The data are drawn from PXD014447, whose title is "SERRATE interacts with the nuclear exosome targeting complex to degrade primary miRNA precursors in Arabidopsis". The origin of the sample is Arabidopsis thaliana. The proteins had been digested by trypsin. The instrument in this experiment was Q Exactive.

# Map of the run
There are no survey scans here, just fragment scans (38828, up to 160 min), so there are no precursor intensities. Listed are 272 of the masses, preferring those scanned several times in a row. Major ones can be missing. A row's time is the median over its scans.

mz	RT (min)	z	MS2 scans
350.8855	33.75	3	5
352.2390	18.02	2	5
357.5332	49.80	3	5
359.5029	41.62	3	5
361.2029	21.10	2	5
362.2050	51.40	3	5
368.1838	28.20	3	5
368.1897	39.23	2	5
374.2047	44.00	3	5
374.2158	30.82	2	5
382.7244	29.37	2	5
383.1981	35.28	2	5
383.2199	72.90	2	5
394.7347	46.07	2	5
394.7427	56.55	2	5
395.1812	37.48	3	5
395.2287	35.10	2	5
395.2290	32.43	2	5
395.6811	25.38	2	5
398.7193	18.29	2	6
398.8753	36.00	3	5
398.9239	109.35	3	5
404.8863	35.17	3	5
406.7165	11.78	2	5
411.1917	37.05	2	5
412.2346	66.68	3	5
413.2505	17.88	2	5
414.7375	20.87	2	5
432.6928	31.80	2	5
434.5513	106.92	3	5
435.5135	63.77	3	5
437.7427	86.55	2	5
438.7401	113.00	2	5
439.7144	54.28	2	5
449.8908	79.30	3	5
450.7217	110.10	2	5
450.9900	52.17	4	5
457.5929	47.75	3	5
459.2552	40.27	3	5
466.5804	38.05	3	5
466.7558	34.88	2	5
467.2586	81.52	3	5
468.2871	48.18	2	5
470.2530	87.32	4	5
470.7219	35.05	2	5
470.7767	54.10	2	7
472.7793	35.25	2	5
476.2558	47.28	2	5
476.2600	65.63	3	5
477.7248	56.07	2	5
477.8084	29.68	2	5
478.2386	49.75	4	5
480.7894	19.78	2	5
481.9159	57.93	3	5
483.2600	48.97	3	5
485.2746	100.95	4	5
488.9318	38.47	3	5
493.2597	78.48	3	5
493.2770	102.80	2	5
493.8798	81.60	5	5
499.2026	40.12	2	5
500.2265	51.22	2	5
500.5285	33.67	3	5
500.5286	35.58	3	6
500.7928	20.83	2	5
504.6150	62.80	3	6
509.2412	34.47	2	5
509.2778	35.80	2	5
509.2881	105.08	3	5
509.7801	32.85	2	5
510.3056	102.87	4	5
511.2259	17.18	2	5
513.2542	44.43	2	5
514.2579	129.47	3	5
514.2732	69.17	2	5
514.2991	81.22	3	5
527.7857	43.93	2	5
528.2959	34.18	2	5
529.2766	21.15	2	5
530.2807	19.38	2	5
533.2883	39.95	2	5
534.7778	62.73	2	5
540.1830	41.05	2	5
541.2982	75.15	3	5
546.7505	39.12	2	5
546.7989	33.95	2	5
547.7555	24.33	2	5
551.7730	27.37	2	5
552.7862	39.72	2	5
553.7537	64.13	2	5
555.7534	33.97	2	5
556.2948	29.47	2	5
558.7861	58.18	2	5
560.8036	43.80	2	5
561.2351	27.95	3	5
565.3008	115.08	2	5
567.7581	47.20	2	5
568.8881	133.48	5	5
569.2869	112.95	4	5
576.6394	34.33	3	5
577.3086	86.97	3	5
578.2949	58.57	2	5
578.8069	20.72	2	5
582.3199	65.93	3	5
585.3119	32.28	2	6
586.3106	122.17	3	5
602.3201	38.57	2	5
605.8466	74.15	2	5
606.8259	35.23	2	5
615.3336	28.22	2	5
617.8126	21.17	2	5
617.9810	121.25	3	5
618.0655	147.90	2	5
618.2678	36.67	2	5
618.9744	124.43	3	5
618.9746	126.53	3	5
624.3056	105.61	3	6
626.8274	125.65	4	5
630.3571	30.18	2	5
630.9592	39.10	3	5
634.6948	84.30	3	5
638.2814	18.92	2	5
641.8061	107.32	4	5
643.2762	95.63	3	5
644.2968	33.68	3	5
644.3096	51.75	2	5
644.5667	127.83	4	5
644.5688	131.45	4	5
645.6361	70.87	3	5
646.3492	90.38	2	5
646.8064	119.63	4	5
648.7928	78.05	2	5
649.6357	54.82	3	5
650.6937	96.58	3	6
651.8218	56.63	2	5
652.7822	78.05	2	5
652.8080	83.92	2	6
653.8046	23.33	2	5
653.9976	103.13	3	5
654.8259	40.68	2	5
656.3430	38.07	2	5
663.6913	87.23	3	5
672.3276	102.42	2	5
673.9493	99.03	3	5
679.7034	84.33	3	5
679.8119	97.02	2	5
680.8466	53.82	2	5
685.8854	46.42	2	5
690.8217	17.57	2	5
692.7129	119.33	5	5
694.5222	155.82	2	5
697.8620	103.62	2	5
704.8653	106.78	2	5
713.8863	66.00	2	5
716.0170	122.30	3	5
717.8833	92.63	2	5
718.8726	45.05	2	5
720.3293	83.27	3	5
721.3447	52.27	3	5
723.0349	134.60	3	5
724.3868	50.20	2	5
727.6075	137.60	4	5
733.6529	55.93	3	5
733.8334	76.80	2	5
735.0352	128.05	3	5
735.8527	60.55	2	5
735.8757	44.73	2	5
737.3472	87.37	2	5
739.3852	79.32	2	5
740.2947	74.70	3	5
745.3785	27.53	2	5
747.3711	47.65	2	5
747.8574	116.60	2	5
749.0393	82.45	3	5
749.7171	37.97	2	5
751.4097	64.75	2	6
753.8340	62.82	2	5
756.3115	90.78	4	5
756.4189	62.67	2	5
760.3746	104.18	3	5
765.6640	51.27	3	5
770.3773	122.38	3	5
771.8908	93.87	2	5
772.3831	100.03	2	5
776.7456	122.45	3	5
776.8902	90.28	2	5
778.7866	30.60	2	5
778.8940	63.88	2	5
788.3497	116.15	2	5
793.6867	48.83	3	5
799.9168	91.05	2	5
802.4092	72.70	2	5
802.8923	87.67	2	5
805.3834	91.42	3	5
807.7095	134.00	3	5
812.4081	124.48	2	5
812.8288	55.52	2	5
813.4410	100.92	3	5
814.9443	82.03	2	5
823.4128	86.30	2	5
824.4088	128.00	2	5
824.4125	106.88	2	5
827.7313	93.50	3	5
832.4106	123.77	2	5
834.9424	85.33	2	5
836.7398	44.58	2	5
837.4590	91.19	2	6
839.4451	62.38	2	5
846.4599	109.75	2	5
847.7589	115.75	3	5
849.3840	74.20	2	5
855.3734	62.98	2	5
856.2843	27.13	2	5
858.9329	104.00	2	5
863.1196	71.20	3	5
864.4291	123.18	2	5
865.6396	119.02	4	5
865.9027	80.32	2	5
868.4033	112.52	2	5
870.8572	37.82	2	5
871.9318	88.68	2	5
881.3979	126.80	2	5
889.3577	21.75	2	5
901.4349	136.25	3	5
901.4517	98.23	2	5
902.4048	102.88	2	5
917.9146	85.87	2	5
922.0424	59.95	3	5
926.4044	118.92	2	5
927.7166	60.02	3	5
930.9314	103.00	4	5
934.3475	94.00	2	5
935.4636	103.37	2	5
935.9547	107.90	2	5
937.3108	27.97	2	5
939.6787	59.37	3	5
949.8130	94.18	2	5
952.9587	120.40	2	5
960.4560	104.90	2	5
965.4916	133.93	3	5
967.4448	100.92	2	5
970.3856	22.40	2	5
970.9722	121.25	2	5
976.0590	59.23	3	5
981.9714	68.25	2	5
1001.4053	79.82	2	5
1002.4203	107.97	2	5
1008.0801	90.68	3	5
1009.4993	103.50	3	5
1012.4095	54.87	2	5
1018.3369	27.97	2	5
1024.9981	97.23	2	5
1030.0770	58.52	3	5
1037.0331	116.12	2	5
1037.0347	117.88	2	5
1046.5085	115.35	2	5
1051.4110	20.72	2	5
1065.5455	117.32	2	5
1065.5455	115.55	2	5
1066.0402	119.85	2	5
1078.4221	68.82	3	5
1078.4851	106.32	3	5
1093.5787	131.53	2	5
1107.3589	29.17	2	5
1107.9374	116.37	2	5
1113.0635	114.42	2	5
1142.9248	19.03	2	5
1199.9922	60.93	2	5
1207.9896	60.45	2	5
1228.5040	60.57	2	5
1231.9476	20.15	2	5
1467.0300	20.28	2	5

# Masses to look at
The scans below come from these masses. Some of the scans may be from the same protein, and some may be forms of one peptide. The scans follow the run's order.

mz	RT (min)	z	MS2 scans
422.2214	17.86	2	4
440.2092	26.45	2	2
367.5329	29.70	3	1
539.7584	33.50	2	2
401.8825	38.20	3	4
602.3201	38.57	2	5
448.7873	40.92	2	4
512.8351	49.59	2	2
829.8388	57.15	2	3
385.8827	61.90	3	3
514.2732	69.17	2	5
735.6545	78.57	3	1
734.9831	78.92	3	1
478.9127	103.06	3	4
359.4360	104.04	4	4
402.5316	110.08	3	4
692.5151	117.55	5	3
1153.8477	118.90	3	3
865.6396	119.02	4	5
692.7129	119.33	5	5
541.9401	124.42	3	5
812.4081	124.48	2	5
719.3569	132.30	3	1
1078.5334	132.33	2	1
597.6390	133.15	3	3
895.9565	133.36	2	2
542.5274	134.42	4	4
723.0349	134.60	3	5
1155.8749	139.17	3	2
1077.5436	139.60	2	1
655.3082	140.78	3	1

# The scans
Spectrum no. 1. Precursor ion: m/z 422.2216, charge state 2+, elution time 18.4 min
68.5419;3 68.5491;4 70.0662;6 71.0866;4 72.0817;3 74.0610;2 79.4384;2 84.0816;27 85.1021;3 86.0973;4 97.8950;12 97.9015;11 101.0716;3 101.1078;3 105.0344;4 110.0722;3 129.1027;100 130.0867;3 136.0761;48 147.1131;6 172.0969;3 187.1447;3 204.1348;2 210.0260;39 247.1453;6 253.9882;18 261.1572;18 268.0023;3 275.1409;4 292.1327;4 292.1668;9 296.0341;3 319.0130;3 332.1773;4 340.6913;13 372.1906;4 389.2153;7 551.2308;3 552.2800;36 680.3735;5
Marked peaks: 147.11 = y1+ +K, 204.13 = y2+ +G, 261.16 = y3+ +G, 389.22 = y4+ +Q, 552.28 = y5+ +Y, 680.37 = y6+ +K, 340.69 = y6++, 292.17 = b2+ +YK, 129.10 = y1-H2O+, 130.09 = y1-NH3+, 372.19 = y4-NH3+, 332.18 = y6-NH3++, 275.14 = b2-NH3+, 84.08 = imm(K-NH3), 101.07 = imm(Q), 101.11 = imm(K), 136.08 = imm(Y)
First choice: YKYQGGK (very high)
Protein: Myrosinase 2 (TGG2, Q9C5C2)

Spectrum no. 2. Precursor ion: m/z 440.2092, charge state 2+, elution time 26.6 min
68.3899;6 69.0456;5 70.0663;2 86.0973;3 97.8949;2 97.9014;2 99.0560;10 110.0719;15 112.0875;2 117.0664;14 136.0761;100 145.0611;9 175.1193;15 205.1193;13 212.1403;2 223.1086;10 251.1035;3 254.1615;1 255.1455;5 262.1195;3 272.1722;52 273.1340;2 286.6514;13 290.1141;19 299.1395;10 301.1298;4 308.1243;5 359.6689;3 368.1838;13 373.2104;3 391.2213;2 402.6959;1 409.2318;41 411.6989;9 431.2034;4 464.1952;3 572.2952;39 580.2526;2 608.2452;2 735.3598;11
Marked peaks: 175.12 = y1+ +R, 272.17 = y2+ +P, 409.23 = y3+ +H, 572.30 = y4+ +Y, 286.65 = y4++, 735.36 = y5+ +Y, 368.18 = y5++, 411.70 = y6++ +S, 145.06 = b2+ +GS, 308.12 = b3+ +Y, 608.25 = b5+ +YH, 254.16 = y2-H2O+, 255.15 = y2-NH3+, 391.22 = y3-H2O+, 359.67 = y5-NH3++, 402.70 = y6-H2O++, 290.11 = b3-H2O+, 117.07 = a2+, 580.25 = a5+, 431.20 = precursor-H2O++, 223.11 = internal SY-CO, 251.10 = internal SY, 273.13 = internal YH-CO, 301.13 = internal YH, 464.20 = internal YYH, 70.07 = imm(P), 110.07 = imm(H), 112.09 = imm(R-NH3), 136.08 = imm(Y)
First choice: GSYYHPR (very high)
Protein: Myrosinase 2 (TGG2, Q9C5C2)

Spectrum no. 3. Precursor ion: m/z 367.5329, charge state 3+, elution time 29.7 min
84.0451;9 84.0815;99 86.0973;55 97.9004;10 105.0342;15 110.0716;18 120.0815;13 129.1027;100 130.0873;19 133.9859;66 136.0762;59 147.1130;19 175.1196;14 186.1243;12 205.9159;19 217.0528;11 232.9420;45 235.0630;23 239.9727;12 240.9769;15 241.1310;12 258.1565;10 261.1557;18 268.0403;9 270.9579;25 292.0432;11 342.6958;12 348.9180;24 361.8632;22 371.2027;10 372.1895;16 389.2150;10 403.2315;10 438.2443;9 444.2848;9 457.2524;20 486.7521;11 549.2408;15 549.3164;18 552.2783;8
Against scan 1, this peptide measures about 257.15 Da heavier. Shared peaks include that scan's y1+, y3+, y4+ and y5+. Shifted by that mass: that scan's b2+ to 549.32 (b4+ here).
Marked peaks: 147.11 = y1+ +K, 261.16 = y3+ +GG, 389.22 = y4+ +Q, 552.28 = y5+ +Y, 258.16 = b2+ +TR, 549.32 = b4+ +YK, 129.10 = y1-H2O+, 130.09 = y1-NH3+, 186.12 = y2-H2O+, 371.20 = y4-H2O+, 372.19 = y4-NH3+, 241.13 = b2-NH3+, 84.05 = imm(Q-NH3), 84.08 = imm(K-NH3), 136.08 = imm(Y)
First choice: TRYKYQGGK (very high)
Protein: Myrosinase 2 (TGG2, Q9C5C2)

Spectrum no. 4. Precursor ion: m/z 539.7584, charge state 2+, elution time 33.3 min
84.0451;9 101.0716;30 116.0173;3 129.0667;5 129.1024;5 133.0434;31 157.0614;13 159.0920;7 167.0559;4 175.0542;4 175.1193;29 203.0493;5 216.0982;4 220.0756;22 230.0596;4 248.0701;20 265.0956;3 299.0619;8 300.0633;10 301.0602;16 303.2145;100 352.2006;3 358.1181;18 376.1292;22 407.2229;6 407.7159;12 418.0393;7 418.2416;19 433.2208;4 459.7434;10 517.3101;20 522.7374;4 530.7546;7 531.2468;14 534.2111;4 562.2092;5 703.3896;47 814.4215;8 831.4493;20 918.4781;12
Marked peaks: 175.12 = y1+ +R, 303.21 = y2+ +K, 418.24 = y3+ +D, 517.31 = y4+ +V, 703.39 = y5+ +W, 352.20 = y5++, 831.45 = y6+ +Q, 918.48 = y7+ +S, 459.74 = y7++, 248.07 = b2+ +C[Carbamidomethyl]S, 376.13 = b3+ +Q, 562.21 = b4+ +W, 814.42 = y6-NH3+, 407.22 = y6-H2O++, 407.72 = y6-NH3++, 230.06 = b2-H2O+, 358.12 = b3-H2O+, 133.04 = a1+, 220.08 = a2+, 534.21 = a4+, 530.75 = precursor-H2O++, 531.25 = precursor-NH3++, 216.10 = internal SQ, 84.05 = imm(Q-NH3), 101.07 = imm(Q), 159.09 = imm(W)
First choice: C[Carbamidomethyl]SQWVDKR (very high)
Protein: Myrosinase 2 (TGG2, Q9C5C2)

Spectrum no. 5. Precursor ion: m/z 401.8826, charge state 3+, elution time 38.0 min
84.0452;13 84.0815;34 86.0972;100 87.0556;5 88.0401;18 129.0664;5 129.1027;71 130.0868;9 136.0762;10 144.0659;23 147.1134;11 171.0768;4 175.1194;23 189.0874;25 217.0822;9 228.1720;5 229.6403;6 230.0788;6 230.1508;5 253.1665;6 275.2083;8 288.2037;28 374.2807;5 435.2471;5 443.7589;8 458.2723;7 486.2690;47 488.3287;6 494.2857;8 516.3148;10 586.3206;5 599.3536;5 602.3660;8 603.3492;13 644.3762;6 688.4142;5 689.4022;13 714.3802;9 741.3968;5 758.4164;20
Marked peaks: 175.12 = y1+ +R, 288.20 = y2+ +L, 516.31 = y4+ +DI, 644.38 = y5+ +Q, 758.42 = y6+ +N, 443.76 = y7++ +K, 494.29 = y8++ +T, 217.08 = b2+ +DT, 741.40 = y6-NH3+, 435.25 = y7-NH3++, 88.04 = a1+, 189.09 = a2+, 230.15 = internal TK, 84.05 = imm(Q-NH3), 84.08 = imm(K-NH3), 86.10 = imm(L/I), 87.06 = imm(N)
First choice: DTTKNQDILR (low); else DTTKNQDLLR (low)
Protein: Myrosinase 2 (TGG2, Q9C5C2)
Further peaks fit a co-eluting peptide: LRSEIDNVKK (3+), giving 147.11 = y1+, 275.21 = y2+, 486.27 = b4+, 599.35 = b5+, 603.35 = y5+, 714.38 = b6+

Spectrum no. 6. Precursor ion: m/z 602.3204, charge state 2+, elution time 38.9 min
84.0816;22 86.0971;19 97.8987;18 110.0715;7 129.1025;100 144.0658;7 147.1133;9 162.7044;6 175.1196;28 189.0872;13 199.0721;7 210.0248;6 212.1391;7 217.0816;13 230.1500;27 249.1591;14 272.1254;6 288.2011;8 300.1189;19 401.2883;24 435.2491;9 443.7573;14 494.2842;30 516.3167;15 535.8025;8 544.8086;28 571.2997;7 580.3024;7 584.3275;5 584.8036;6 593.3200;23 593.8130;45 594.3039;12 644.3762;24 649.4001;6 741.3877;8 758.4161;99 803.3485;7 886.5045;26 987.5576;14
Marked peaks: 175.12 = y1+ +R, 288.20 = y2+ +L, 401.29 = y3+ +I, 516.32 = y4+ +D, 644.38 = y5+ +Q, 758.42 = y6+ +N, 886.50 = y7+ +K, 443.76 = y7++, 987.56 = y8+ +T, 494.28 = y8++, 544.81 = y9++ +T, 217.08 = b2+ +DT, 803.35 = b7+, 741.39 = y6-NH3+, 435.25 = y7-NH3++, 535.80 = y9-H2O++, 199.07 = b2-H2O+, 300.12 = b3-H2O+, 272.13 = b5-NH3++, 189.09 = a2+, 593.32 = precursor-H2O++, 593.81 = precursor-NH3++, 212.14 = internal TK-H2O, 230.15 = internal TK, 84.08 = imm(K-NH3), 86.10 = imm(L/I)
First choice: DTTKNQDILR (low); else DTTKNQDLLR (low)
Protein: Myrosinase 2 (TGG2, Q9C5C2)

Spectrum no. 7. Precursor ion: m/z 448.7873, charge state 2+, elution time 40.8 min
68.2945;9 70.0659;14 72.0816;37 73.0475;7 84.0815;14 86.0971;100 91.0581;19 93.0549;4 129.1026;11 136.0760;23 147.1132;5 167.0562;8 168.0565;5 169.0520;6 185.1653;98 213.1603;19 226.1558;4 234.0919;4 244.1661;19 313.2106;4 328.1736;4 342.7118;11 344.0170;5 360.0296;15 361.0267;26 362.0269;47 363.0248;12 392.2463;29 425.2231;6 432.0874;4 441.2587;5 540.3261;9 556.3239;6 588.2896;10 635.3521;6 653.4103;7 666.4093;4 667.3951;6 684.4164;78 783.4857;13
Marked peaks: 147.11 = y1+ +K, 244.17 = y2+ +P, 684.42 = y6+, 342.71 = y6++, 783.49 = y7+ +V, 392.25 = y7++, 213.16 = b2+ +LV, 540.33 = b5+ +GNR, 653.41 = b6+ +L, 129.10 = y1-H2O+, 226.16 = y2-H2O+, 667.40 = y6-NH3+, 185.17 = a2+, 328.17 = internal GNR, 441.26 = internal GNRL, 70.07 = imm(P), 72.08 = imm(V), 84.08 = imm(K-NH3), 86.10 = imm(L/I)
First choice: LVGNRLPK (very high)
Protein: Myrosinase 2 (TGG2, Q9C5C2) (or a close relative)

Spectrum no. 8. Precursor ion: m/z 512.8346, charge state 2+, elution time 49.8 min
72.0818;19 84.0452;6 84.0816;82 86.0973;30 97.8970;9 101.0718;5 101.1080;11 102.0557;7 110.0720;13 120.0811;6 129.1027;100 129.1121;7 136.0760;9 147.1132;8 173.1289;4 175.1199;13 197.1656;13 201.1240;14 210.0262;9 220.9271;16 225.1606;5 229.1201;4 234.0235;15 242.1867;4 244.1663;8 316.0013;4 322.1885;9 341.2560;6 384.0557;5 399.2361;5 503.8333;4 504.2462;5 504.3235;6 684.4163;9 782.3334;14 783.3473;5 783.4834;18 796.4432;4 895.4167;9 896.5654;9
Against scan 7, the neutral mass is about 128.09 Da heavier. Shared peaks include that scan's y1+, y2+, y6+ and y7+. Shifted by that mass: scan 7's b2+ to 341.26 (b3+ here).
Marked peaks: 147.11 = y1+ +K, 244.17 = y2+ +P, 684.42 = y6+, 783.48 = y7+ +V, 896.57 = y8+ +L, 242.19 = b2+ +KL, 341.26 = b3+ +V, 129.10 = y1-H2O+, 225.16 = b2-NH3+, 101.11 = a1+, 503.83 = precursor-H2O++, 504.32 = precursor-NH3++, 72.08 = imm(V), 84.08 = imm(K-NH3), 86.10 = imm(L/I), 129.11 = imm(R)
First choice: KLVGNRLPK (very high)
Protein: Myrosinase 2 (TGG2, Q9C5C2)

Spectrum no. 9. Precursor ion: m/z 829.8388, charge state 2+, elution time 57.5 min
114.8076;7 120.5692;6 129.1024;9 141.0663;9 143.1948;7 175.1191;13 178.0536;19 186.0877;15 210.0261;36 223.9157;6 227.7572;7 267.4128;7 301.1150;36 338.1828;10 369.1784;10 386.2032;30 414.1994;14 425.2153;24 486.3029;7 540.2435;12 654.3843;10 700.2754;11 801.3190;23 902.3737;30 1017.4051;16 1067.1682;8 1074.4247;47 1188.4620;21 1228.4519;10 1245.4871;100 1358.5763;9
Marked peaks: 175.12 = y1+ +R, 338.18 = y2+ +Y, 425.22 = y3+ +S, 540.24 = y4+ +D, 700.28 = y5+ +C[Carbamidomethyl], 801.32 = y6+ +T, 902.37 = y7+ +T, 1017.41 = y8+ +D, 1074.42 = y9+ +G, 1188.46 = y10+ +N, 1245.49 = y11+ +G, 1358.58 = y12+ +L, 186.09 = b3+ +GGA, 301.12 = b4+ +D, 414.20 = b5+ +L, 1228.45 = y11-NH3+, 386.20 = a5+
First choice: GGADLGNGDTTC[Carbamidomethyl]DSYR (very high)
Protein: Myrosinase 2 (TGG2, Q9C5C2)

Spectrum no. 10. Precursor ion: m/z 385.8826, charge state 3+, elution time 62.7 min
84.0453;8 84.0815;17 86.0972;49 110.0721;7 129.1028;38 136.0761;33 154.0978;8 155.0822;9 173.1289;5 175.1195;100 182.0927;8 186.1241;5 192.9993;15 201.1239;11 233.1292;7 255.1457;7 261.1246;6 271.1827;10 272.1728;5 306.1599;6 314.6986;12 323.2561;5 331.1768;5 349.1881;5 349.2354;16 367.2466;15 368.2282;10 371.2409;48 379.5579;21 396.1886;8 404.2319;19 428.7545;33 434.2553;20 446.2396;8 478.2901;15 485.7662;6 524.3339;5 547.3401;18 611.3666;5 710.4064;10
Marked peaks: 434.26 = y3+ +MRK, 547.34 = y4+ +I, 710.41 = y5+ +Y, 404.23 = y6++ +P, 485.77 = y7++ +Y, 186.12 = b2+ +GK, 349.19 = b3+ +Y, 446.24 = b4+ +P, 129.10 = y1-H2O+, 331.18 = b3-H2O+, 84.08 = imm(K-NH3), 86.10 = imm(L/I), 136.08 = imm(Y)
First choice: GKYPYIMRK (very high)
Protein: Myrosinase 2 (TGG2, Q9C5C2)

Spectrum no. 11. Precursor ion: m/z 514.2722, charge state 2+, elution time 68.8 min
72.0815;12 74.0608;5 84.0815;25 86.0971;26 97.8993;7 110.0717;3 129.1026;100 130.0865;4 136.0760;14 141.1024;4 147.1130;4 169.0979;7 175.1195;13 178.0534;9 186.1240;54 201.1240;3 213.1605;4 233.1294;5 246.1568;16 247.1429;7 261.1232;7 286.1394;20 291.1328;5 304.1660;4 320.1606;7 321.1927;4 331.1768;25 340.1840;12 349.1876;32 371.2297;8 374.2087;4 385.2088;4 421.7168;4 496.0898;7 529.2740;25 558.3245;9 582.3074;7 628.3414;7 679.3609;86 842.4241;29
Relative to scan 10, this peptide measures about 128.10 Da lighter. The peaks in common include scan 10's b2+ and b3+. Shifted by that mass, divided by the ion's charge: scan 10's y5+ to 582.31 (y4+ here), y6++ to 340.18 (y5++ here), y7++ to 421.72 (y6++ here).
Marked peaks: 175.12 = y1+ +R, 582.31 = y4+ +YIM, 679.36 = y5+ +P, 340.18 = y5++, 842.42 = y6+ +Y, 421.72 = y6++, 186.12 = b2+ +GK, 349.19 = b3+ +Y, 169.10 = b2-NH3+, 331.18 = b3-H2O+, 321.19 = a3+, 233.13 = internal YP-CO, 261.12 = internal YP, 374.21 = internal PYI, 84.08 = imm(K-NH3), 86.10 = imm(L/I), 136.08 = imm(Y)
First choice: GKYPYIMR (high)
Protein: Myrosinase 2 (TGG2, Q9C5C2)

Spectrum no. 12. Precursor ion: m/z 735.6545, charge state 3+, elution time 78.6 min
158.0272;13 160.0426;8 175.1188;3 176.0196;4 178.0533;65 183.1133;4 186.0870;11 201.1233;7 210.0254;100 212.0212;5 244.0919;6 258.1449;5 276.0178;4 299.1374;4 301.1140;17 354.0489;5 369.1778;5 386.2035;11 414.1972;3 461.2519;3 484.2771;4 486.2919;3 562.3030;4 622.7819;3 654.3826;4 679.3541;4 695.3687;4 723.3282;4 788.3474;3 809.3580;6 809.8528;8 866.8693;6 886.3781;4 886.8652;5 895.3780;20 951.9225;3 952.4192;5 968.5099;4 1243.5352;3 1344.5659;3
Marked peaks: 461.25 = y3+ +WQK, 562.30 = y4+ +T, 968.51 = y7+ +SYR, 1243.54 = y9+ +C[Carbamidomethyl]D, 723.33 = y11++ +TT, 809.36 = y13++ +GD, 866.87 = y14++ +N[Deamidated], 895.38 = y15++ +G, 951.92 = y16++ +L, 186.09 = b3+ +GGA, 301.11 = b4+ +D, 414.20 = b5+ +L, 258.14 = y2-NH3+, 886.38 = y15-H2O++, 886.87 = y15-NH3++, 386.20 = a5+, 244.09 = internal GAD, 809.85 = y13++ isotope, 952.42 = y16++ isotope
First choice: GGADLGN[Deamidated]GDTTC[Carbamidomethyl]DSYRTWQK with an M+2 precursor (high)
Protein: Myrosinase 2 (TGG2, Q9C5C2)

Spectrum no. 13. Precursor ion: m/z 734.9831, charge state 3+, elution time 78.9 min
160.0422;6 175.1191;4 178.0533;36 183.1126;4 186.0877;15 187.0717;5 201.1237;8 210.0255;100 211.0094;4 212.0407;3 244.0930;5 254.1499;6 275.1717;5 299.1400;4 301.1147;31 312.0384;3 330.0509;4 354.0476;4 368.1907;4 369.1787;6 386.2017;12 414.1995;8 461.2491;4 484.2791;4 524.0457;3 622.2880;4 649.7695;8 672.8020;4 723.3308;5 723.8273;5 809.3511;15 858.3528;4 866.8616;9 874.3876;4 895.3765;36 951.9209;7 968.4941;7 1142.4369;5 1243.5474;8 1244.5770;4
Relative to scan 9, this peptide measures about 544.26 Da heavier. Shared peaks include scan 9's b3+, b4+ and b5+.
Marked peaks: 275.17 = y2+ +QK, 461.25 = y3+ +W, 968.49 = y7+, 1243.55 = y9+ +C[Carbamidomethyl]D, 622.29 = y9++, 672.80 = y10++ +T, 723.33 = y11++ +T, 809.35 = y13++ +GD, 866.86 = y14++ +N[Deamidated], 895.38 = y15++ +G, 951.92 = y16++ +L, 186.09 = b3+ +GGA, 301.11 = b4+ +D, 414.20 = b5+ +L, 858.35 = y14-NH3++, 386.20 = a5+, 244.09 = internal GAD, 723.83 = y11++ isotope
First choice: GGADLGN[Deamidated]GDTTC[Carbamidomethyl]DSYRTWQK (very high)
Protein: Myrosinase 2 (TGG2, Q9C5C2)

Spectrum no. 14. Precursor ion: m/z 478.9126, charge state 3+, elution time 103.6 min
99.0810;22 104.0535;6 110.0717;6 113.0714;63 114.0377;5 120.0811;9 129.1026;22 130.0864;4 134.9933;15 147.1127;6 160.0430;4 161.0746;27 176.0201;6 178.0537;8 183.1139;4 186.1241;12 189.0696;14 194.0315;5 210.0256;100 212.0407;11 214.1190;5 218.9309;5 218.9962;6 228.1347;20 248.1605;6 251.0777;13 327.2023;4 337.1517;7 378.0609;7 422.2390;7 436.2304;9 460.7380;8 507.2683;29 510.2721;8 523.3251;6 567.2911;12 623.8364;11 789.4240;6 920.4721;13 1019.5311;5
Marked peaks: 147.11 = y1+ +K, 248.16 = y2+ +T, 523.33 = y4+ +FK, 789.42 = y6+ +EH, 920.47 = y7+ +M, 460.74 = y7++, 1019.53 = y8+ +V, 510.27 = y8++, 567.29 = y9++ +N, 623.84 = y10++ +L, 189.07 = b2+ +GM, 129.10 = y1-H2O+, 130.09 = y1-NH3+, 161.07 = a2+, 327.20 = internal LNV, 104.05 = imm(M), 110.07 = imm(H), 120.08 = imm(F)
First choice: GMLNVMEHFKTK (very high)
Protein: Myrosinase 2 (TGG2, Q9C5C2)

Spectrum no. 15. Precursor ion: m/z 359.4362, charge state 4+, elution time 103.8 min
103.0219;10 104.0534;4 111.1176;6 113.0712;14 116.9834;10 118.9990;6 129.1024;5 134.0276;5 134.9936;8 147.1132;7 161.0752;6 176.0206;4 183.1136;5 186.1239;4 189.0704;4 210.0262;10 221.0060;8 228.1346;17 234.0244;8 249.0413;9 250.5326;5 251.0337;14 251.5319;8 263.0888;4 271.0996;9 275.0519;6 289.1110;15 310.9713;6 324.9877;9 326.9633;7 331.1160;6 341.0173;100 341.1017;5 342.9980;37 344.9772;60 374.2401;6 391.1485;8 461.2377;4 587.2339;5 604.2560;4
Marked peaks: 147.11 = y1+ +K, 189.07 = b2+ +GM, 129.10 = y1-H2O+, 161.08 = a2+, 104.05 = imm(M)
First choice: GMLNVMEHFKTK (low)
Protein: Myrosinase 2 (TGG2, Q9C5C2), if the peptide is right

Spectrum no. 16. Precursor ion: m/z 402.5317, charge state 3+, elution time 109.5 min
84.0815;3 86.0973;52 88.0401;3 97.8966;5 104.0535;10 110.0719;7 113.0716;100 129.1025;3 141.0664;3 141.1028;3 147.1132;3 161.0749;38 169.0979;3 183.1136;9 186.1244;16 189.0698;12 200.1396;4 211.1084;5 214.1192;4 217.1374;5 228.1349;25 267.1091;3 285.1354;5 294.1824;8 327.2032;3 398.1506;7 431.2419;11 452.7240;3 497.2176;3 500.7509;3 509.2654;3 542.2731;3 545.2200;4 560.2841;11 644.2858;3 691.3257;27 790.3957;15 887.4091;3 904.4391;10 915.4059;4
Relative to scan 14, this peptide measures about 229.14 Da lighter. Shared peaks include that scan's b2+ and y1+. Moved by the same mass, divided by the ion's charge: scan 14's y4+ to 294.18 (y2+ here), y6+ to 560.28 (y4+ here), y7+ to 691.33 (y5+ here), y8+ to 790.40 (y6+ here), y9++ to 452.72 (y7++ here).
Marked peaks: 147.11 = y1+ +K, 294.18 = y2+ +F, 431.24 = y3+ +H, 560.28 = y4+ +E, 691.33 = y5+ +M, 790.40 = y6+ +V, 904.44 = y7+ +N, 452.72 = y7++, 509.27 = y8++ +L, 189.07 = b2+ +GM, 129.10 = y1-H2O+, 542.27 = y4-H2O+, 887.41 = y7-NH3+, 500.75 = y8-NH3++, 161.07 = a2+, 186.12 = internal NV-CO, 200.14 = internal LN-CO, 214.12 = internal NV, 228.13 = internal LN, 267.11 = internal EH, 285.14 = internal HF, 327.20 = internal LNV, 398.15 = internal MEH, 497.22 = internal VMEH, 545.22 = internal MEHF, 84.08 = imm(K-NH3), 86.10 = imm(L/I), 104.05 = imm(M), 110.07 = imm(H)
First choice: GMLNVMEHFK (very high)
Protein: Myrosinase 2 (TGG2, Q9C5C2)

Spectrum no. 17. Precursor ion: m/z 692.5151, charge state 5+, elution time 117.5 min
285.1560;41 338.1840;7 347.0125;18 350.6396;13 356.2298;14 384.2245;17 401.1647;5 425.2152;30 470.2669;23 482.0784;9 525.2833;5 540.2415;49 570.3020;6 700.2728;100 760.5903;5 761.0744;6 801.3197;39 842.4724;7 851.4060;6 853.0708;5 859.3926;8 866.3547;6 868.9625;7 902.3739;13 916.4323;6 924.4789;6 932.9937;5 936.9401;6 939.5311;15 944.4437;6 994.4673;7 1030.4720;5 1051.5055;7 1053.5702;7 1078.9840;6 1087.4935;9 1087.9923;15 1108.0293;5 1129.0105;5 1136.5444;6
Compared with scan 9, this peptide measures about 1799.88 Da heavier. The peaks in common include scan 9's y2+, y3+, y4+, y5+, y6+ and y7+.
Marked peaks: 338.18 = y2+ +YR, 425.22 = y3+ +S, 540.24 = y4+ +D, 700.27 = y5+ +C[Carbamidomethyl], 350.64 = y5++, 801.32 = y6+ +T, 401.16 = y6++, 902.37 = y7+ +T, 285.16 = b3+ +GLN, 384.22 = b4+ +V, 570.30 = b5+ +W, 853.07 = b24+++, 356.23 = a4+
First choice: GLNVWDGFTHRYPEKGGADLGNGDTTC[Carbamidomethyl]DSYR (high)
Protein: Myrosinase 2 (TGG2, Q9C5C2)

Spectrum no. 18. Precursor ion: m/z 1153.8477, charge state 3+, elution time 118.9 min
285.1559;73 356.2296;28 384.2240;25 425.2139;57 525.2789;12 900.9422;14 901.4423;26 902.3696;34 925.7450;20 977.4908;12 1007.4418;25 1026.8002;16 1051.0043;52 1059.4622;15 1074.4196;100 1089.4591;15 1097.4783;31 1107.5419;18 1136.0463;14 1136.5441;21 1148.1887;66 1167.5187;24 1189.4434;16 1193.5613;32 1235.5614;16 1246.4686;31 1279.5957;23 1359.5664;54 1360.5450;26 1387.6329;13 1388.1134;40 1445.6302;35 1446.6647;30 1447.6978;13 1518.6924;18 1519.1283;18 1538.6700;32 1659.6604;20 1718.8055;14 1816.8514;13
Against scan 17, this peptide measures about 0.98 Da heavier. Shared peaks include scan 17's b3+, b4+, y3+ and y7+.
Marked peaks: 425.21 = y3+ +SYR, 902.37 = y7+, 1074.42 = y9+ +GD, 1189.44 = y10+ +N[Deamidated], 1246.47 = y11+ +G, 1359.57 = y12+ +L, 1659.66 = y16+, 1007.44 = y19++ +PEK, 1235.56 = y22++ +HRY, 1388.11 = y25++ +GFT, 1445.63 = y26++ +D, 1538.67 = y27++ +W, 285.16 = b3+ +GLN, 384.22 = b4+ +V, 900.94 = b15++, 1051.00 = b19++, 1107.54 = b20++ +L, 1136.05 = b21++ +G, 1193.56 = b22++ +N[Deamidated], 1279.60 = b24++ +GD, 356.23 = a4+, 1148.19 = precursor-NH3+++, 901.44 = b15++ isotope, 1136.54 = b21++ isotope
First choice: GLNVWDGFTHRYPEKGGADLGN[Deamidated]GDTTC[Carbamidomethyl]DSYR (high)
Protein: Myrosinase 2 (TGG2, Q9C5C2)

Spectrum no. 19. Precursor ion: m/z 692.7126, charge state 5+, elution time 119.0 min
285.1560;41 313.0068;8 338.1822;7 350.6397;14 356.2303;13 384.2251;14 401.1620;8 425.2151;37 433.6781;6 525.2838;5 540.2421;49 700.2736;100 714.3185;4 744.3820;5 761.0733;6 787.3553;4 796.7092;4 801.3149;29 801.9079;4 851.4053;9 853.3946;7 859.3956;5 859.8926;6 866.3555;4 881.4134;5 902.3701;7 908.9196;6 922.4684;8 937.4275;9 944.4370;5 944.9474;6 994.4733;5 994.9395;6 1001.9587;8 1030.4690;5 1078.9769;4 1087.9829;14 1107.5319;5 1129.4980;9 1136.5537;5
The same neutral mass as scan 18, in a different charge state and at about the same time. The peaks in common include that scan's b3+, b4+, b20++, y3+ and y7+.
Marked peaks: 338.18 = y2+ +YR, 425.22 = y3+ +S, 540.24 = y4+ +D, 700.27 = y5+ +C[Carbamidomethyl], 350.64 = y5++, 801.31 = y6+ +T, 401.16 = y6++, 902.37 = y7+ +T, 285.16 = b3+ +GLN, 384.23 = b4+ +V, 1107.53 = b20++, 853.39 = b24+++, 356.23 = a4+
First choice: GLNVWDGFTHRYPEKGGADLGN[Deamidated]GDTTC[Carbamidomethyl]DSYR (moderate)
Protein: Myrosinase 2 (TGG2, Q9C5C2), if the peptide is right

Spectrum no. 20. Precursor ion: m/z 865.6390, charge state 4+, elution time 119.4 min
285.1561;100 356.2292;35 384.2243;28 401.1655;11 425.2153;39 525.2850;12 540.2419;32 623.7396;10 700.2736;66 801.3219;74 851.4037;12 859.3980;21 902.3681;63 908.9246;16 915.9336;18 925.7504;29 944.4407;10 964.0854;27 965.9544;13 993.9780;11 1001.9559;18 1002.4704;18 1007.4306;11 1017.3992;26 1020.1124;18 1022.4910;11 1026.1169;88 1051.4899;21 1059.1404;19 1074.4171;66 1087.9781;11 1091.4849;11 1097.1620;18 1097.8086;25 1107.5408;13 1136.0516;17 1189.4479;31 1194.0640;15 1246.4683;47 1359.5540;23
Same neutral mass as scan 18, in a different charge state and at about the same time. Shared peaks include that scan's b21++, y3+, y7+, y9+, y10+, y11+, y12+ and y19++.
Marked peaks: 425.22 = y3+ +SYR, 540.24 = y4+ +D, 700.27 = y5+ +C[Carbamidomethyl], 801.32 = y6+ +T, 401.17 = y6++, 902.37 = y7+ +T, 1017.40 = y8+ +D, 1074.42 = y9+ +G, 1189.45 = y10+ +N[Deamidated], 1246.47 = y11+ +G, 623.74 = y11++, 1359.55 = y12+ +L, 1007.43 = y19++, 925.75 = y25+++, 964.09 = y26+++ +D, 1026.12 = y27+++ +W, 1059.14 = y28+++ +V, 1097.16 = y29+++ +N, 285.16 = b3+ +GLN, 384.22 = b4+ +V, 1107.54 = b20++, 1136.05 = b21++ +G, 356.23 = a4+
First choice: GLNVWDGFTHRYPEKGGADLGN[Deamidated]GDTTC[Carbamidomethyl]DSYR (very high)
Protein: Myrosinase 2 (TGG2, Q9C5C2)

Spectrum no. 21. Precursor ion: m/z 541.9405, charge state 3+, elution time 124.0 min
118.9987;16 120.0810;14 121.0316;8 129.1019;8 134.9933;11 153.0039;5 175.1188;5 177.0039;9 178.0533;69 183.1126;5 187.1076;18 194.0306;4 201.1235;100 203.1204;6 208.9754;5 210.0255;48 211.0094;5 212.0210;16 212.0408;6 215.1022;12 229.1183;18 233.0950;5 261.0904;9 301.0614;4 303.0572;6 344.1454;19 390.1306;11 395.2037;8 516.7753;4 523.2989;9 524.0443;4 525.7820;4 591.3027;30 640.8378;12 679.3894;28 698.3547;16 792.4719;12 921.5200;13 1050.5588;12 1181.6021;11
Marked peaks: 175.12 = y1+ +R, 395.20 = y3+ +GY, 523.30 = y4+ +K, 679.39 = y6+ +GV, 792.47 = y7+ +L, 921.52 = y8+ +E, 1050.56 = y9+ +E, 525.78 = y9++, 1181.60 = y10+ +M, 591.30 = y10++, 640.84 = y11++ +V, 698.35 = y12++ +D, 229.12 = b2+ +DL, 344.15 = b3+ +D, 516.78 = y9-H2O++, 201.12 = a2+, 187.11 = internal DV-CO, 215.10 = internal DV, 233.10 = internal ME-CO, 261.09 = internal ME, 390.13 = internal MEE
First choice: DLDVMEELGVKGYR (very high)
Protein: Myrosinase 2 (TGG2, Q9C5C2)

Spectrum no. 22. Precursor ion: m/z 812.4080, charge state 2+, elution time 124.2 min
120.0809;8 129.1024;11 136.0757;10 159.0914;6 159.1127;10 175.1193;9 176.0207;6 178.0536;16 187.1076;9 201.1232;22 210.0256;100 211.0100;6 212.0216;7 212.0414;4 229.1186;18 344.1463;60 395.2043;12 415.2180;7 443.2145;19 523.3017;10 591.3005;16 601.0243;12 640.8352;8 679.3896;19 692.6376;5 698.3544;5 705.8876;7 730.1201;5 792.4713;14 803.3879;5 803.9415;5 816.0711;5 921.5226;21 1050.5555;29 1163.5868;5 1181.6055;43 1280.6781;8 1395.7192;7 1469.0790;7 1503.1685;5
The same neutral mass as scan 21, at another charge and at about the same time. Recurring here: scan 21's y6+, y7+, y8+, y9+, y10+, y10++, y11++ and y12++.
Marked peaks: 175.12 = y1+ +R, 395.20 = y3+ +GY, 523.30 = y4+ +K, 679.39 = y6+ +GV, 792.47 = y7+ +L, 921.52 = y8+ +E, 1050.56 = y9+ +E, 1181.61 = y10+ +M, 591.30 = y10++, 1280.68 = y11+ +V, 640.84 = y11++, 1395.72 = y12+ +D, 698.35 = y12++, 229.12 = b2+ +DL, 344.15 = b3+ +D, 443.21 = b4+ +V, 1163.59 = y10-H2O+, 201.12 = a2+, 415.22 = a4+, 803.39 = precursor-H2O++, 136.08 = imm(Y)
First choice: DLDVMEELGVKGYR (very high)
Protein: Myrosinase 2 (TGG2, Q9C5C2)

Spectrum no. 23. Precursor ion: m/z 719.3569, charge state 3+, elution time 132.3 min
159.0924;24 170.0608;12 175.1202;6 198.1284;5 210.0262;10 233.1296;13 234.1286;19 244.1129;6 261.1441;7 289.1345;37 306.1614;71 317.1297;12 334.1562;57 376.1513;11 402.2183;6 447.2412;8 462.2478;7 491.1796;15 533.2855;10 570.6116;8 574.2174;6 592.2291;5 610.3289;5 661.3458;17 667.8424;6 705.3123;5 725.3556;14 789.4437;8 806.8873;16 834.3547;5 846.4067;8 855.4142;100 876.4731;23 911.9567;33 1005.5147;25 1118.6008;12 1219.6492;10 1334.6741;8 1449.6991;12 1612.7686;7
Marked peaks: 175.12 = y1+ +R, 462.25 = y3+ +TW, 533.29 = y4+ +A, 661.35 = y5+ +Q, 789.44 = y6+ +K, 876.47 = y7+ +S, 1005.51 = y8+ +E, 1118.60 = y9+ +L, 1219.65 = y10+ +T, 610.33 = y10++, 1334.67 = y11+ +D, 667.84 = y11++, 1449.70 = y12+ +D, 725.36 = y12++, 1612.77 = y13+ +Y, 806.89 = y13++, 855.41 = y14++ +P, 570.61 = y14+++, 911.96 = y15++ +L, 334.16 = b2+ +WF, 447.24 = b3+ +L, 846.41 = y14-H2O++, 306.16 = a2+, 376.15 = internal PYD, 491.18 = internal PYDD, 592.23 = internal PYDDT, 705.31 = internal PYDDTL, 159.09 = imm(W)
First choice: WFLPYDDTLESKQATWR (very high)
Protein: Myrosinase 2 (TGG2, Q9C5C2)

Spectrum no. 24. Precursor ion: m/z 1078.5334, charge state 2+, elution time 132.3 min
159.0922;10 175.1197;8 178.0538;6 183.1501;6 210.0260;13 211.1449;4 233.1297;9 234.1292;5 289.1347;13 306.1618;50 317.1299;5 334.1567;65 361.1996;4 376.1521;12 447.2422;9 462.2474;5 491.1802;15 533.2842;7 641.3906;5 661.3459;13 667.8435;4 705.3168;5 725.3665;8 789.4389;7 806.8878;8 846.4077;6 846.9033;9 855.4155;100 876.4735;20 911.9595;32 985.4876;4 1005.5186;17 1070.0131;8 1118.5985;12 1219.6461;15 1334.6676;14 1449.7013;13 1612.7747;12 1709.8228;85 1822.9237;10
Same neutral mass as scan 23, at another charge and at about the same time. Recurring here: scan 23's y11+, y11++, y12+, y12++, y13+, y13++, y14++ and y15++.
Marked peaks: 175.12 = y1+ +R, 361.20 = y2+ +W, 462.25 = y3+ +T, 533.28 = y4+ +A, 661.35 = y5+ +Q, 789.44 = y6+ +K, 876.47 = y7+ +S, 1005.52 = y8+ +E, 1118.60 = y9+ +L, 1219.65 = y10+ +T, 1334.67 = y11+ +D, 667.84 = y11++, 1449.70 = y12+ +D, 725.37 = y12++, 1612.77 = y13+ +Y, 806.89 = y13++, 1709.82 = y14+ +P, 855.42 = y14++, 1822.92 = y15+ +L, 911.96 = y15++, 985.49 = y16++ +F, 334.16 = b2+ +WF, 447.24 = b3+ +L, 846.41 = y14-H2O++, 846.90 = y14-NH3++, 306.16 = a2+, 1070.01 = precursor-NH3++, 183.15 = internal LP-CO, 211.14 = internal LP, 376.15 = internal PYD, 491.18 = internal PYDD, 705.32 = internal PYDDTL, 159.09 = imm(W)
First choice: WFLPYDDTLESKQATWR (high)
Protein: Myrosinase 2 (TGG2, Q9C5C2)

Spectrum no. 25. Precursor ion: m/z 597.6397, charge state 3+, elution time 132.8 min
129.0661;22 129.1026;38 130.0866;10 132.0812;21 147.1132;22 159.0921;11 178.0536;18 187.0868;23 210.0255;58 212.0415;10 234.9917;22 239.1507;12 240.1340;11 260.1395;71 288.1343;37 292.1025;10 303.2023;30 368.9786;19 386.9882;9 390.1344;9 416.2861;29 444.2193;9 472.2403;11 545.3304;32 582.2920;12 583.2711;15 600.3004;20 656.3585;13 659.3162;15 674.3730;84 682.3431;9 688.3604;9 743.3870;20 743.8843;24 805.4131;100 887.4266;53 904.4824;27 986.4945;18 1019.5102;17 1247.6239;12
Marked peaks: 147.11 = y1+ +K, 303.20 = y3+ +GV, 416.29 = y4+ +L, 545.33 = y5+ +E, 674.37 = y6+ +E, 805.41 = y7+ +M, 904.48 = y8+ +V, 1019.51 = y9+ +D, 1247.62 = y11+ +DL, 688.36 = y12++ +K, 288.13 = b2+ +TW, 659.32 = b5+ +QKD, 887.43 = b7+ +LD, 444.22 = b7++, 986.49 = b8+ +V, 129.10 = y1-H2O+, 130.09 = y1-NH3+, 656.36 = y6-H2O+, 743.39 = y13-H2O++, 743.88 = y13-NH3++, 260.14 = a2+, 390.13 = internal MEE, 472.24 = internal KDLD, 159.09 = imm(W)
First choice: TWQKDLDVMEELGVK (very high)
Protein: Myrosinase 2 (TGG2, Q9C5C2)

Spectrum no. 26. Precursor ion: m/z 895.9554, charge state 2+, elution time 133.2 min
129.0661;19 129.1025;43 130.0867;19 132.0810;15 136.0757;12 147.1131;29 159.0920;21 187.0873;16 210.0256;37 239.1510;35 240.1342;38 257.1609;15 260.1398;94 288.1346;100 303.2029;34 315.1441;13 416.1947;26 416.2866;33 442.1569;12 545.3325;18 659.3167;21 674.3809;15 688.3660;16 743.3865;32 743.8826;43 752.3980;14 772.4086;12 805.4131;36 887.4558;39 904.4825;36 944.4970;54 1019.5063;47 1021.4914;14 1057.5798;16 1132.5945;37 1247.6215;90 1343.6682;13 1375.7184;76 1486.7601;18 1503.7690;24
Same neutral mass as scan 25, in a different charge state and at about the same time. Shared peaks include scan 25's y4+, y5+, y6+, y7+, y8+, y9+, y11+ and y12++.
Marked peaks: 147.11 = y1+ +K, 303.20 = y3+ +GV, 416.29 = y4+ +L, 545.33 = y5+ +E, 674.38 = y6+ +E, 805.41 = y7+ +M, 904.48 = y8+ +V, 1019.51 = y9+ +D, 1132.59 = y10+ +L, 1247.62 = y11+ +D, 1375.72 = y12+ +K, 688.37 = y12++, 1503.77 = y13+ +Q, 752.40 = y13++, 288.13 = b2+ +TW, 416.19 = b3+ +Q, 659.32 = b5+ +KD, 772.41 = b6+ +L, 129.10 = y1-H2O+, 130.09 = y1-NH3+, 1486.76 = y13-NH3+, 743.39 = y13-H2O++, 743.88 = y13-NH3++, 260.14 = a2+, 257.16 = internal QK, 315.14 = internal WQ, 159.09 = imm(W)
First choice: TWQKDLDVMEELGVK (very high)
Protein: Myrosinase 2 (TGG2, Q9C5C2)

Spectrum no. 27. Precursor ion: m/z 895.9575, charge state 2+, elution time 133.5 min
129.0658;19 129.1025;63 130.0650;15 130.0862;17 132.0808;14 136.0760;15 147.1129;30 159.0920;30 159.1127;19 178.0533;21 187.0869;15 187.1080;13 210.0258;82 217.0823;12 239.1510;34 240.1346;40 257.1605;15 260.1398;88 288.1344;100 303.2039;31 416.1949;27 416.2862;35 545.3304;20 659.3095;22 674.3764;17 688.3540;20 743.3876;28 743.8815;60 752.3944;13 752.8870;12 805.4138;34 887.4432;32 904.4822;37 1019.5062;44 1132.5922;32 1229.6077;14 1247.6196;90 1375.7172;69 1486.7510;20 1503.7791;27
Same neutral mass as scan 25, in a different charge state. The peaks in common include that scan's y4+, y5+, y6+, y7+, y8+, y9+, y11+ and y12++.
Marked peaks: 147.11 = y1+ +K, 303.20 = y3+ +GV, 416.29 = y4+ +L, 545.33 = y5+ +E, 674.38 = y6+ +E, 805.41 = y7+ +M, 904.48 = y8+ +V, 1019.51 = y9+ +D, 1132.59 = y10+ +L, 1247.62 = y11+ +D, 1375.72 = y12+ +K, 688.35 = y12++, 1503.78 = y13+ +Q, 752.39 = y13++, 288.13 = b2+ +TW, 416.19 = b3+ +Q, 659.31 = b5+ +KD, 129.10 = y1-H2O+, 130.09 = y1-NH3+, 1229.61 = y11-H2O+, 1486.75 = y13-NH3+, 743.39 = y13-H2O++, 743.88 = y13-NH3++, 260.14 = a2+, 257.16 = internal QK, 159.09 = imm(W)
First choice: TWQKDLDVMEELGVK (very high)
Protein: Myrosinase 2 (TGG2, Q9C5C2)

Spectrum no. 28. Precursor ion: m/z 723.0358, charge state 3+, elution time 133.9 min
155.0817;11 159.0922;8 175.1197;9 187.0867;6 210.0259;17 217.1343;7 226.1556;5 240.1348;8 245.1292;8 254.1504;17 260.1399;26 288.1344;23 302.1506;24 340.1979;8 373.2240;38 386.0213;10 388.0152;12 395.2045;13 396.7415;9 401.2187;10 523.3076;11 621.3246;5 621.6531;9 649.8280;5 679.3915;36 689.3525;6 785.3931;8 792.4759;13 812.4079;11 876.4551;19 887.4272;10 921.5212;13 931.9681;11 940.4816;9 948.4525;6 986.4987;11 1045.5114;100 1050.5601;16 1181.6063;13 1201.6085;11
Relative to scan 27, this peptide measures about 376.19 Da heavier. Shared peaks include scan 27's b2+. Moved by the same mass: scan 27's y3+ to 679.39 (y6+ here), y4+ to 792.48 (y7+ here), y5+ to 921.52 (y8+ here), y6+ to 1050.56 (y9+ here), y7+ to 1181.61 (y10+ here).
Marked peaks: 175.12 = y1+ +R, 395.20 = y3+ +GY, 679.39 = y6+ +GVK, 340.20 = y6++, 792.48 = y7+ +L, 396.74 = y7++, 921.52 = y8+ +E, 1050.56 = y9+ +E, 1181.61 = y10+ +M, 812.41 = y14++, 876.46 = y15++ +K, 940.48 = y16++ +Q, 288.13 = b2+ +TW, 887.43 = b7+, 986.50 = b8+ +V, 689.35 = y12-H2O++, 931.97 = y16-NH3++, 260.14 = a2+, 159.09 = imm(W)
First choice: TWQKDLDVMEELGVKGYR (very high)
Protein: Myrosinase 2 (TGG2, Q9C5C2)

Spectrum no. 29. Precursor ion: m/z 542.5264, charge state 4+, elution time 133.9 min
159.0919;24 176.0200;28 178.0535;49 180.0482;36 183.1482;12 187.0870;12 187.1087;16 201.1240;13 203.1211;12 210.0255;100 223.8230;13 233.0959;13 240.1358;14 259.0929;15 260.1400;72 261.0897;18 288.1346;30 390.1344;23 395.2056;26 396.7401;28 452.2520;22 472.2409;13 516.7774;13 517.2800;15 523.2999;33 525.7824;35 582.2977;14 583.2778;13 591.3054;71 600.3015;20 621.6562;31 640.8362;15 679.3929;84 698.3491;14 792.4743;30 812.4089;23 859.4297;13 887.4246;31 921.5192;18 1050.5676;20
Same neutral mass as scan 28, at another charge and at about the same time. Shared peaks include scan 28's b7+, y3+, y6+, y7+, y7++, y8+, y9+ and y14++.
Marked peaks: 395.21 = y3+ +GYR, 523.30 = y4+ +K, 679.39 = y6+ +GV, 792.47 = y7+ +L, 396.74 = y7++, 921.52 = y8+ +E, 1050.57 = y9+ +E, 525.78 = y9++, 591.31 = y10++ +M, 640.84 = y11++ +V, 698.35 = y12++ +D, 812.41 = y14++ +DL, 288.13 = b2+ +TW, 887.42 = b7+, 452.25 = y8-H2O++, 516.78 = y9-H2O++, 582.30 = y10-H2O++, 260.14 = a2+, 859.43 = a7+, 233.10 = internal ME-CO, 259.09 = internal EE, 261.09 = internal ME, 390.13 = internal MEE, 472.24 = internal KDLD, 159.09 = imm(W), 517.28 = y9-H2O++ isotope
First choice: TWQKDLDVMEELGVKGYR (very high)
Protein: Myrosinase 2 (TGG2, Q9C5C2)

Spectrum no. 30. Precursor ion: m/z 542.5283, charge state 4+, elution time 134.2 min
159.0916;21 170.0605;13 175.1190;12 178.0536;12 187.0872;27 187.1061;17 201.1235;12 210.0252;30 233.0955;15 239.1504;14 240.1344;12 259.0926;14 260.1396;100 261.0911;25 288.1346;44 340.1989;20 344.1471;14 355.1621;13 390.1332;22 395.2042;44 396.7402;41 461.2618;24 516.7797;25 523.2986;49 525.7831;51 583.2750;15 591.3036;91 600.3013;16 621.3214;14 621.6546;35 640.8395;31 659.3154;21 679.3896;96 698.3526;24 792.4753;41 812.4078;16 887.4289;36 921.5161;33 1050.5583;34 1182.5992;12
Same neutral mass as scan 28, in a different charge state and at about the same time. Shared peaks include scan 28's y3+, y6+, y6++, y7+, y7++, y8+, y9+ and y14++.
Marked peaks: 175.12 = y1+ +R, 395.20 = y3+ +GY, 523.30 = y4+ +K, 679.39 = y6+ +GV, 340.20 = y6++, 792.48 = y7+ +L, 396.74 = y7++, 921.52 = y8+ +E, 461.26 = y8++, 1050.56 = y9+ +E, 525.78 = y9++, 591.30 = y10++ +M, 640.84 = y11++ +V, 698.35 = y12++ +D, 812.41 = y14++ +DL, 288.13 = b2+ +TW, 659.32 = b5+ +QKD, 887.43 = b7+ +LD, 516.78 = y9-H2O++, 260.14 = a2+, 233.10 = internal ME-CO, 259.09 = internal EE, 261.09 = internal ME, 344.15 = internal DLD, 390.13 = internal MEE, 159.09 = imm(W)
First choice: TWQKDLDVMEELGVKGYR (very high)
Protein: Myrosinase 2 (TGG2, Q9C5C2)

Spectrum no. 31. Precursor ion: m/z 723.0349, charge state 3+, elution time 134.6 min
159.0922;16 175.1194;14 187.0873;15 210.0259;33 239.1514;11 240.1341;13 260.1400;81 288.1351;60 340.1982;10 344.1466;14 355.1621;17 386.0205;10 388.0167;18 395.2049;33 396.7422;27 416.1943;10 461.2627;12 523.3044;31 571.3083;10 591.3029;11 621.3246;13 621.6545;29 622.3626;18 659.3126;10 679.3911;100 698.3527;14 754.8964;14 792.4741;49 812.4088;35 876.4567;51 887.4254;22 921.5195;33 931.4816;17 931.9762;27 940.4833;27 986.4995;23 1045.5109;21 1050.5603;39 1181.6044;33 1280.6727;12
Same neutral mass as scan 30, in a different charge state and at about the same time. Shared peaks include that scan's y7+, y7++, y8+, y8++, y9+, y10++, y12++ and y14++.
Marked peaks: 175.12 = y1+ +R, 395.20 = y3+ +GY, 523.30 = y4+ +K, 622.36 = y5+ +V, 679.39 = y6+ +G, 340.20 = y6++, 792.47 = y7+ +L, 396.74 = y7++, 921.52 = y8+ +E, 461.26 = y8++, 1050.56 = y9+ +E, 1181.60 = y10+ +M, 591.30 = y10++, 1280.67 = y11+ +V, 698.35 = y12++ +D, 754.90 = y13++ +L, 812.41 = y14++ +D, 876.46 = y15++ +K, 940.48 = y16++ +Q, 288.14 = b2+ +TW, 416.19 = b3+ +Q, 659.31 = b5+ +KD, 887.43 = b7+ +LD, 986.50 = b8+ +V, 931.48 = y16-H2O++, 931.98 = y16-NH3++, 260.14 = a2+, 344.15 = internal DLD, 159.09 = imm(W)
First choice: TWQKDLDVMEELGVKGYR (very high)
Protein: Myrosinase 2 (TGG2, Q9C5C2)

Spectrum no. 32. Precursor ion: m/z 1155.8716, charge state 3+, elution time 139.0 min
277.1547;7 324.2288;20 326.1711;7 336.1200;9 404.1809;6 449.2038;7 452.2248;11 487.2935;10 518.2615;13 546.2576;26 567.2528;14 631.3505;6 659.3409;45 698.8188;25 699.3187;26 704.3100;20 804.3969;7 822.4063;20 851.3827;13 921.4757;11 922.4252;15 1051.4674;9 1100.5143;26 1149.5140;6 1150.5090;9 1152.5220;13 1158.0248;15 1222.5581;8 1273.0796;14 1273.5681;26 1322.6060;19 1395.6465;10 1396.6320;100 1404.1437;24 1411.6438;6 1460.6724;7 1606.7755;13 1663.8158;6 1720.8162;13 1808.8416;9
Marked peaks: 452.22 = y3+ +YNR, 567.25 = y4+ +D, 704.31 = y5+ +H, 851.38 = y6+ +F, 922.43 = y7+ +A, 1051.47 = y8+ +E, 1152.52 = y9+ +T, 1396.63 = y11+ +PF, 698.82 = y11++, 1606.78 = y13+ +PI, 1663.82 = y14+ +G, 1720.82 = y15+ +G, 1100.51 = y20++, 1158.02 = y21++ +N[Deamidated], 1222.56 = y22++ +E, 1273.08 = y23++ +T, 1322.61 = y24++ +V, 1404.14 = y25++ +Y, 1460.67 = y26++ +I, 336.12 = b3+ +YGD, 546.26 = b5+ +PL, 659.34 = b6+ +I, 822.41 = b7+ +Y, 921.48 = b8+ +V, 1149.51 = y21-NH3++, 804.40 = b7-H2O+, 518.26 = a5+, 631.35 = a6+, 277.15 = internal IY, 324.23 = internal PLI, 326.17 = internal DPL, 449.20 = internal FTEA, 487.29 = internal PLIY, 699.32 = y11++ isotope
First choice: YGDPLIYVTEN[Deamidated]GFSTSGGPIPFTEAFHDYNR (very high)
Protein: Myrosinase 2 (TGG2, Q9C5C2)

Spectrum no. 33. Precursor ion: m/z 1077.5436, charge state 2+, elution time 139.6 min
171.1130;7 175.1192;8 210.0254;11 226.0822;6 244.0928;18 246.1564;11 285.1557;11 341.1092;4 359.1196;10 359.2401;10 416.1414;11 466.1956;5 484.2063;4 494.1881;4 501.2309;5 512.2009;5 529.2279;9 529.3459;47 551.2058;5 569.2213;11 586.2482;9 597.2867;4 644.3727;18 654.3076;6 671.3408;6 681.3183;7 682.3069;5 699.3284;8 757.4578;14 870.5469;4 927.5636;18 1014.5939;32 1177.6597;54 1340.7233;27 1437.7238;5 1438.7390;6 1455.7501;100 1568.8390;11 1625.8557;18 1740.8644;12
Marked peaks: 175.12 = y1+ +R, 246.16 = y2+ +A, 359.24 = y3+ +I, 529.35 = y5+ +GL, 644.37 = y6+ +D, 757.46 = y7+ +I, 870.55 = y8+ +L, 927.56 = y9+ +G, 1014.59 = y10+ +S, 1177.66 = y11+ +Y, 1340.72 = y12+ +Y, 1455.75 = y13+ +N[Deamidated], 1568.84 = y14+ +I, 1625.86 = y15+ +G, 171.11 = b2+ +GI, 285.16 = b3+ +N, 529.23 = b5+ +ED, 586.25 = b6+ +G, 699.33 = b7+ +I, 512.20 = b5-NH3+, 569.22 = b6-NH3+, 681.32 = b7-H2O+, 682.31 = b7-NH3+, 501.23 = a5+, 671.34 = a7+, 226.08 = internal NE-H2O, 244.09 = internal NE, 341.11 = internal NED-H2O, 359.12 = internal NED, 416.14 = internal NEDG
First choice: GINEDGIN[Deamidated]YYSGLIDGLIAR (very high)
Protein: Myrosinase 2 (TGG2, Q9C5C2)

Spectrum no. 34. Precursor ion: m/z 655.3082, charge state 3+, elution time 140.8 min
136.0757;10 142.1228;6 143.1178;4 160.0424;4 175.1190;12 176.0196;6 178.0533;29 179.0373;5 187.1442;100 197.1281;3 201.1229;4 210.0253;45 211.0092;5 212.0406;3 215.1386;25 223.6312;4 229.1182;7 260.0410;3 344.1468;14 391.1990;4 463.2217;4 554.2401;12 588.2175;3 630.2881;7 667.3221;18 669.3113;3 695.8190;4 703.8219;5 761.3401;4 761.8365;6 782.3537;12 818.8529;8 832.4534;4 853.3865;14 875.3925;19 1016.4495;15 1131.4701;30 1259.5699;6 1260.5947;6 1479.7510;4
Marked peaks: 175.12 = y1+ +R, 554.24 = y4+ +CFE, 667.32 = y5+ +L, 782.35 = y6+ +D, 853.39 = y7+ +A, 1016.45 = y8+ +Y, 1131.47 = y9+ +D, 1259.57 = y10+ +K, 630.29 = y10++, 703.82 = y11++ +F, 761.34 = y12++ +D, 818.85 = y13++ +D, 875.39 = y14++ +I, 215.14 = b2+ +TI, 197.13 = b2-H2O+, 187.14 = a2+, 201.12 = internal ID-CO, 229.12 = internal ID, 344.15 = internal IDD, 391.20 = internal DFK, 463.22 = internal YADL, 136.08 = imm(Y), 761.84 = y12++ isotope
First choice: TIIDDFKDYADLCFER (very high)
Protein: Myrosinase 2 (TGG2, Q9C5C2)

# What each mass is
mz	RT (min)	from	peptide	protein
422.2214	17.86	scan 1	YKYQGGK	TGG2
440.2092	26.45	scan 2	GSYYHPR	TGG2
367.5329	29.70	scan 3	TRYKYQGGK	TGG2
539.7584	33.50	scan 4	C[Carbamidomethyl]SQWVDKR	TGG2
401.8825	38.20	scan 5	DTTKNQDILR (I or L uncertain)	TGG2
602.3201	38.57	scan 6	DTTKNQDILR (I or L uncertain)	TGG2
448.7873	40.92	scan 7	LVGNRLPK	TGG2 (or a close relative)
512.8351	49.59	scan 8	KLVGNRLPK	TGG2
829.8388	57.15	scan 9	GGADLGNGDTTC[Carbamidomethyl]DSYR	TGG2
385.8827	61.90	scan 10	GKYPYIMRK	TGG2
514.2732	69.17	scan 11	GKYPYIMR	TGG2
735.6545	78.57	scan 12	GGADLGN[Deamidated]GDTTC[Carbamidomethyl]DSYRTWQK with an M+2 precursor	TGG2
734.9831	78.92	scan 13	GGADLGN[Deamidated]GDTTC[Carbamidomethyl]DSYRTWQK	TGG2
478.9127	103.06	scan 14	GMLNVMEHFKTK	TGG2
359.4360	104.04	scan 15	GMLNVMEHFKTK (uncertain)	TGG2, if the peptide is right
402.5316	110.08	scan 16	GMLNVMEHFK	TGG2
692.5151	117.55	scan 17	GLNVWDGFTHRYPEKGGADLGNGDTTC[Carbamidomethyl]DSYR	TGG2
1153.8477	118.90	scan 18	GLNVWDGFTHRYPEKGGADLGN[Deamidated]GDTTC[Carbamidomethyl]DSYR	TGG2
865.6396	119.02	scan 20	GLNVWDGFTHRYPEKGGADLGN[Deamidated]GDTTC[Carbamidomethyl]DSYR	TGG2
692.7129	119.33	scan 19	GLNVWDGFTHRYPEKGGADLGN[Deamidated]GDTTC[Carbamidomethyl]DSYR (uncertain)	TGG2, if the peptide is right
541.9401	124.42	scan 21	DLDVMEELGVKGYR	TGG2
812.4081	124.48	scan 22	DLDVMEELGVKGYR	TGG2
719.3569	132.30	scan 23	WFLPYDDTLESKQATWR	TGG2
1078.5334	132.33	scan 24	WFLPYDDTLESKQATWR	TGG2
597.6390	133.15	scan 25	TWQKDLDVMEELGVK	TGG2
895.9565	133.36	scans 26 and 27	TWQKDLDVMEELGVK	TGG2
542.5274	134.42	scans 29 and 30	TWQKDLDVMEELGVKGYR	TGG2
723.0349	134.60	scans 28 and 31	TWQKDLDVMEELGVKGYR	TGG2
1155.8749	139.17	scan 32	YGDPLIYVTEN[Deamidated]GFSTSGGPIPFTEAFHDYNR	TGG2
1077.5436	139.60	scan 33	GINEDGIN[Deamidated]YYSGLIDGLIAR	TGG2
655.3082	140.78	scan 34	TIIDDFKDYADLCFER	TGG2

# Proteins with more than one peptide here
- Scans 1, 2, 3, 4, 5, 6, 7, 8, 9, 10, 11, 12, 13, 14, 16, 17, 18, 20, 21, 22, 23, 24, 25, 26, 27, 28, 29, 30, 31, 32, 33 and 34: 21 peptides of Myrosinase 2 (TGG2, Q9C5C2). These scans cover residues 77-125, 142-161, 189-204, 236-243, 273-281, 290-306, 322-338, 402-451 and 524-533 of its 547 residues. 1 of the peptides could also come from a close relative. Scans 15 and 19 may belong here too.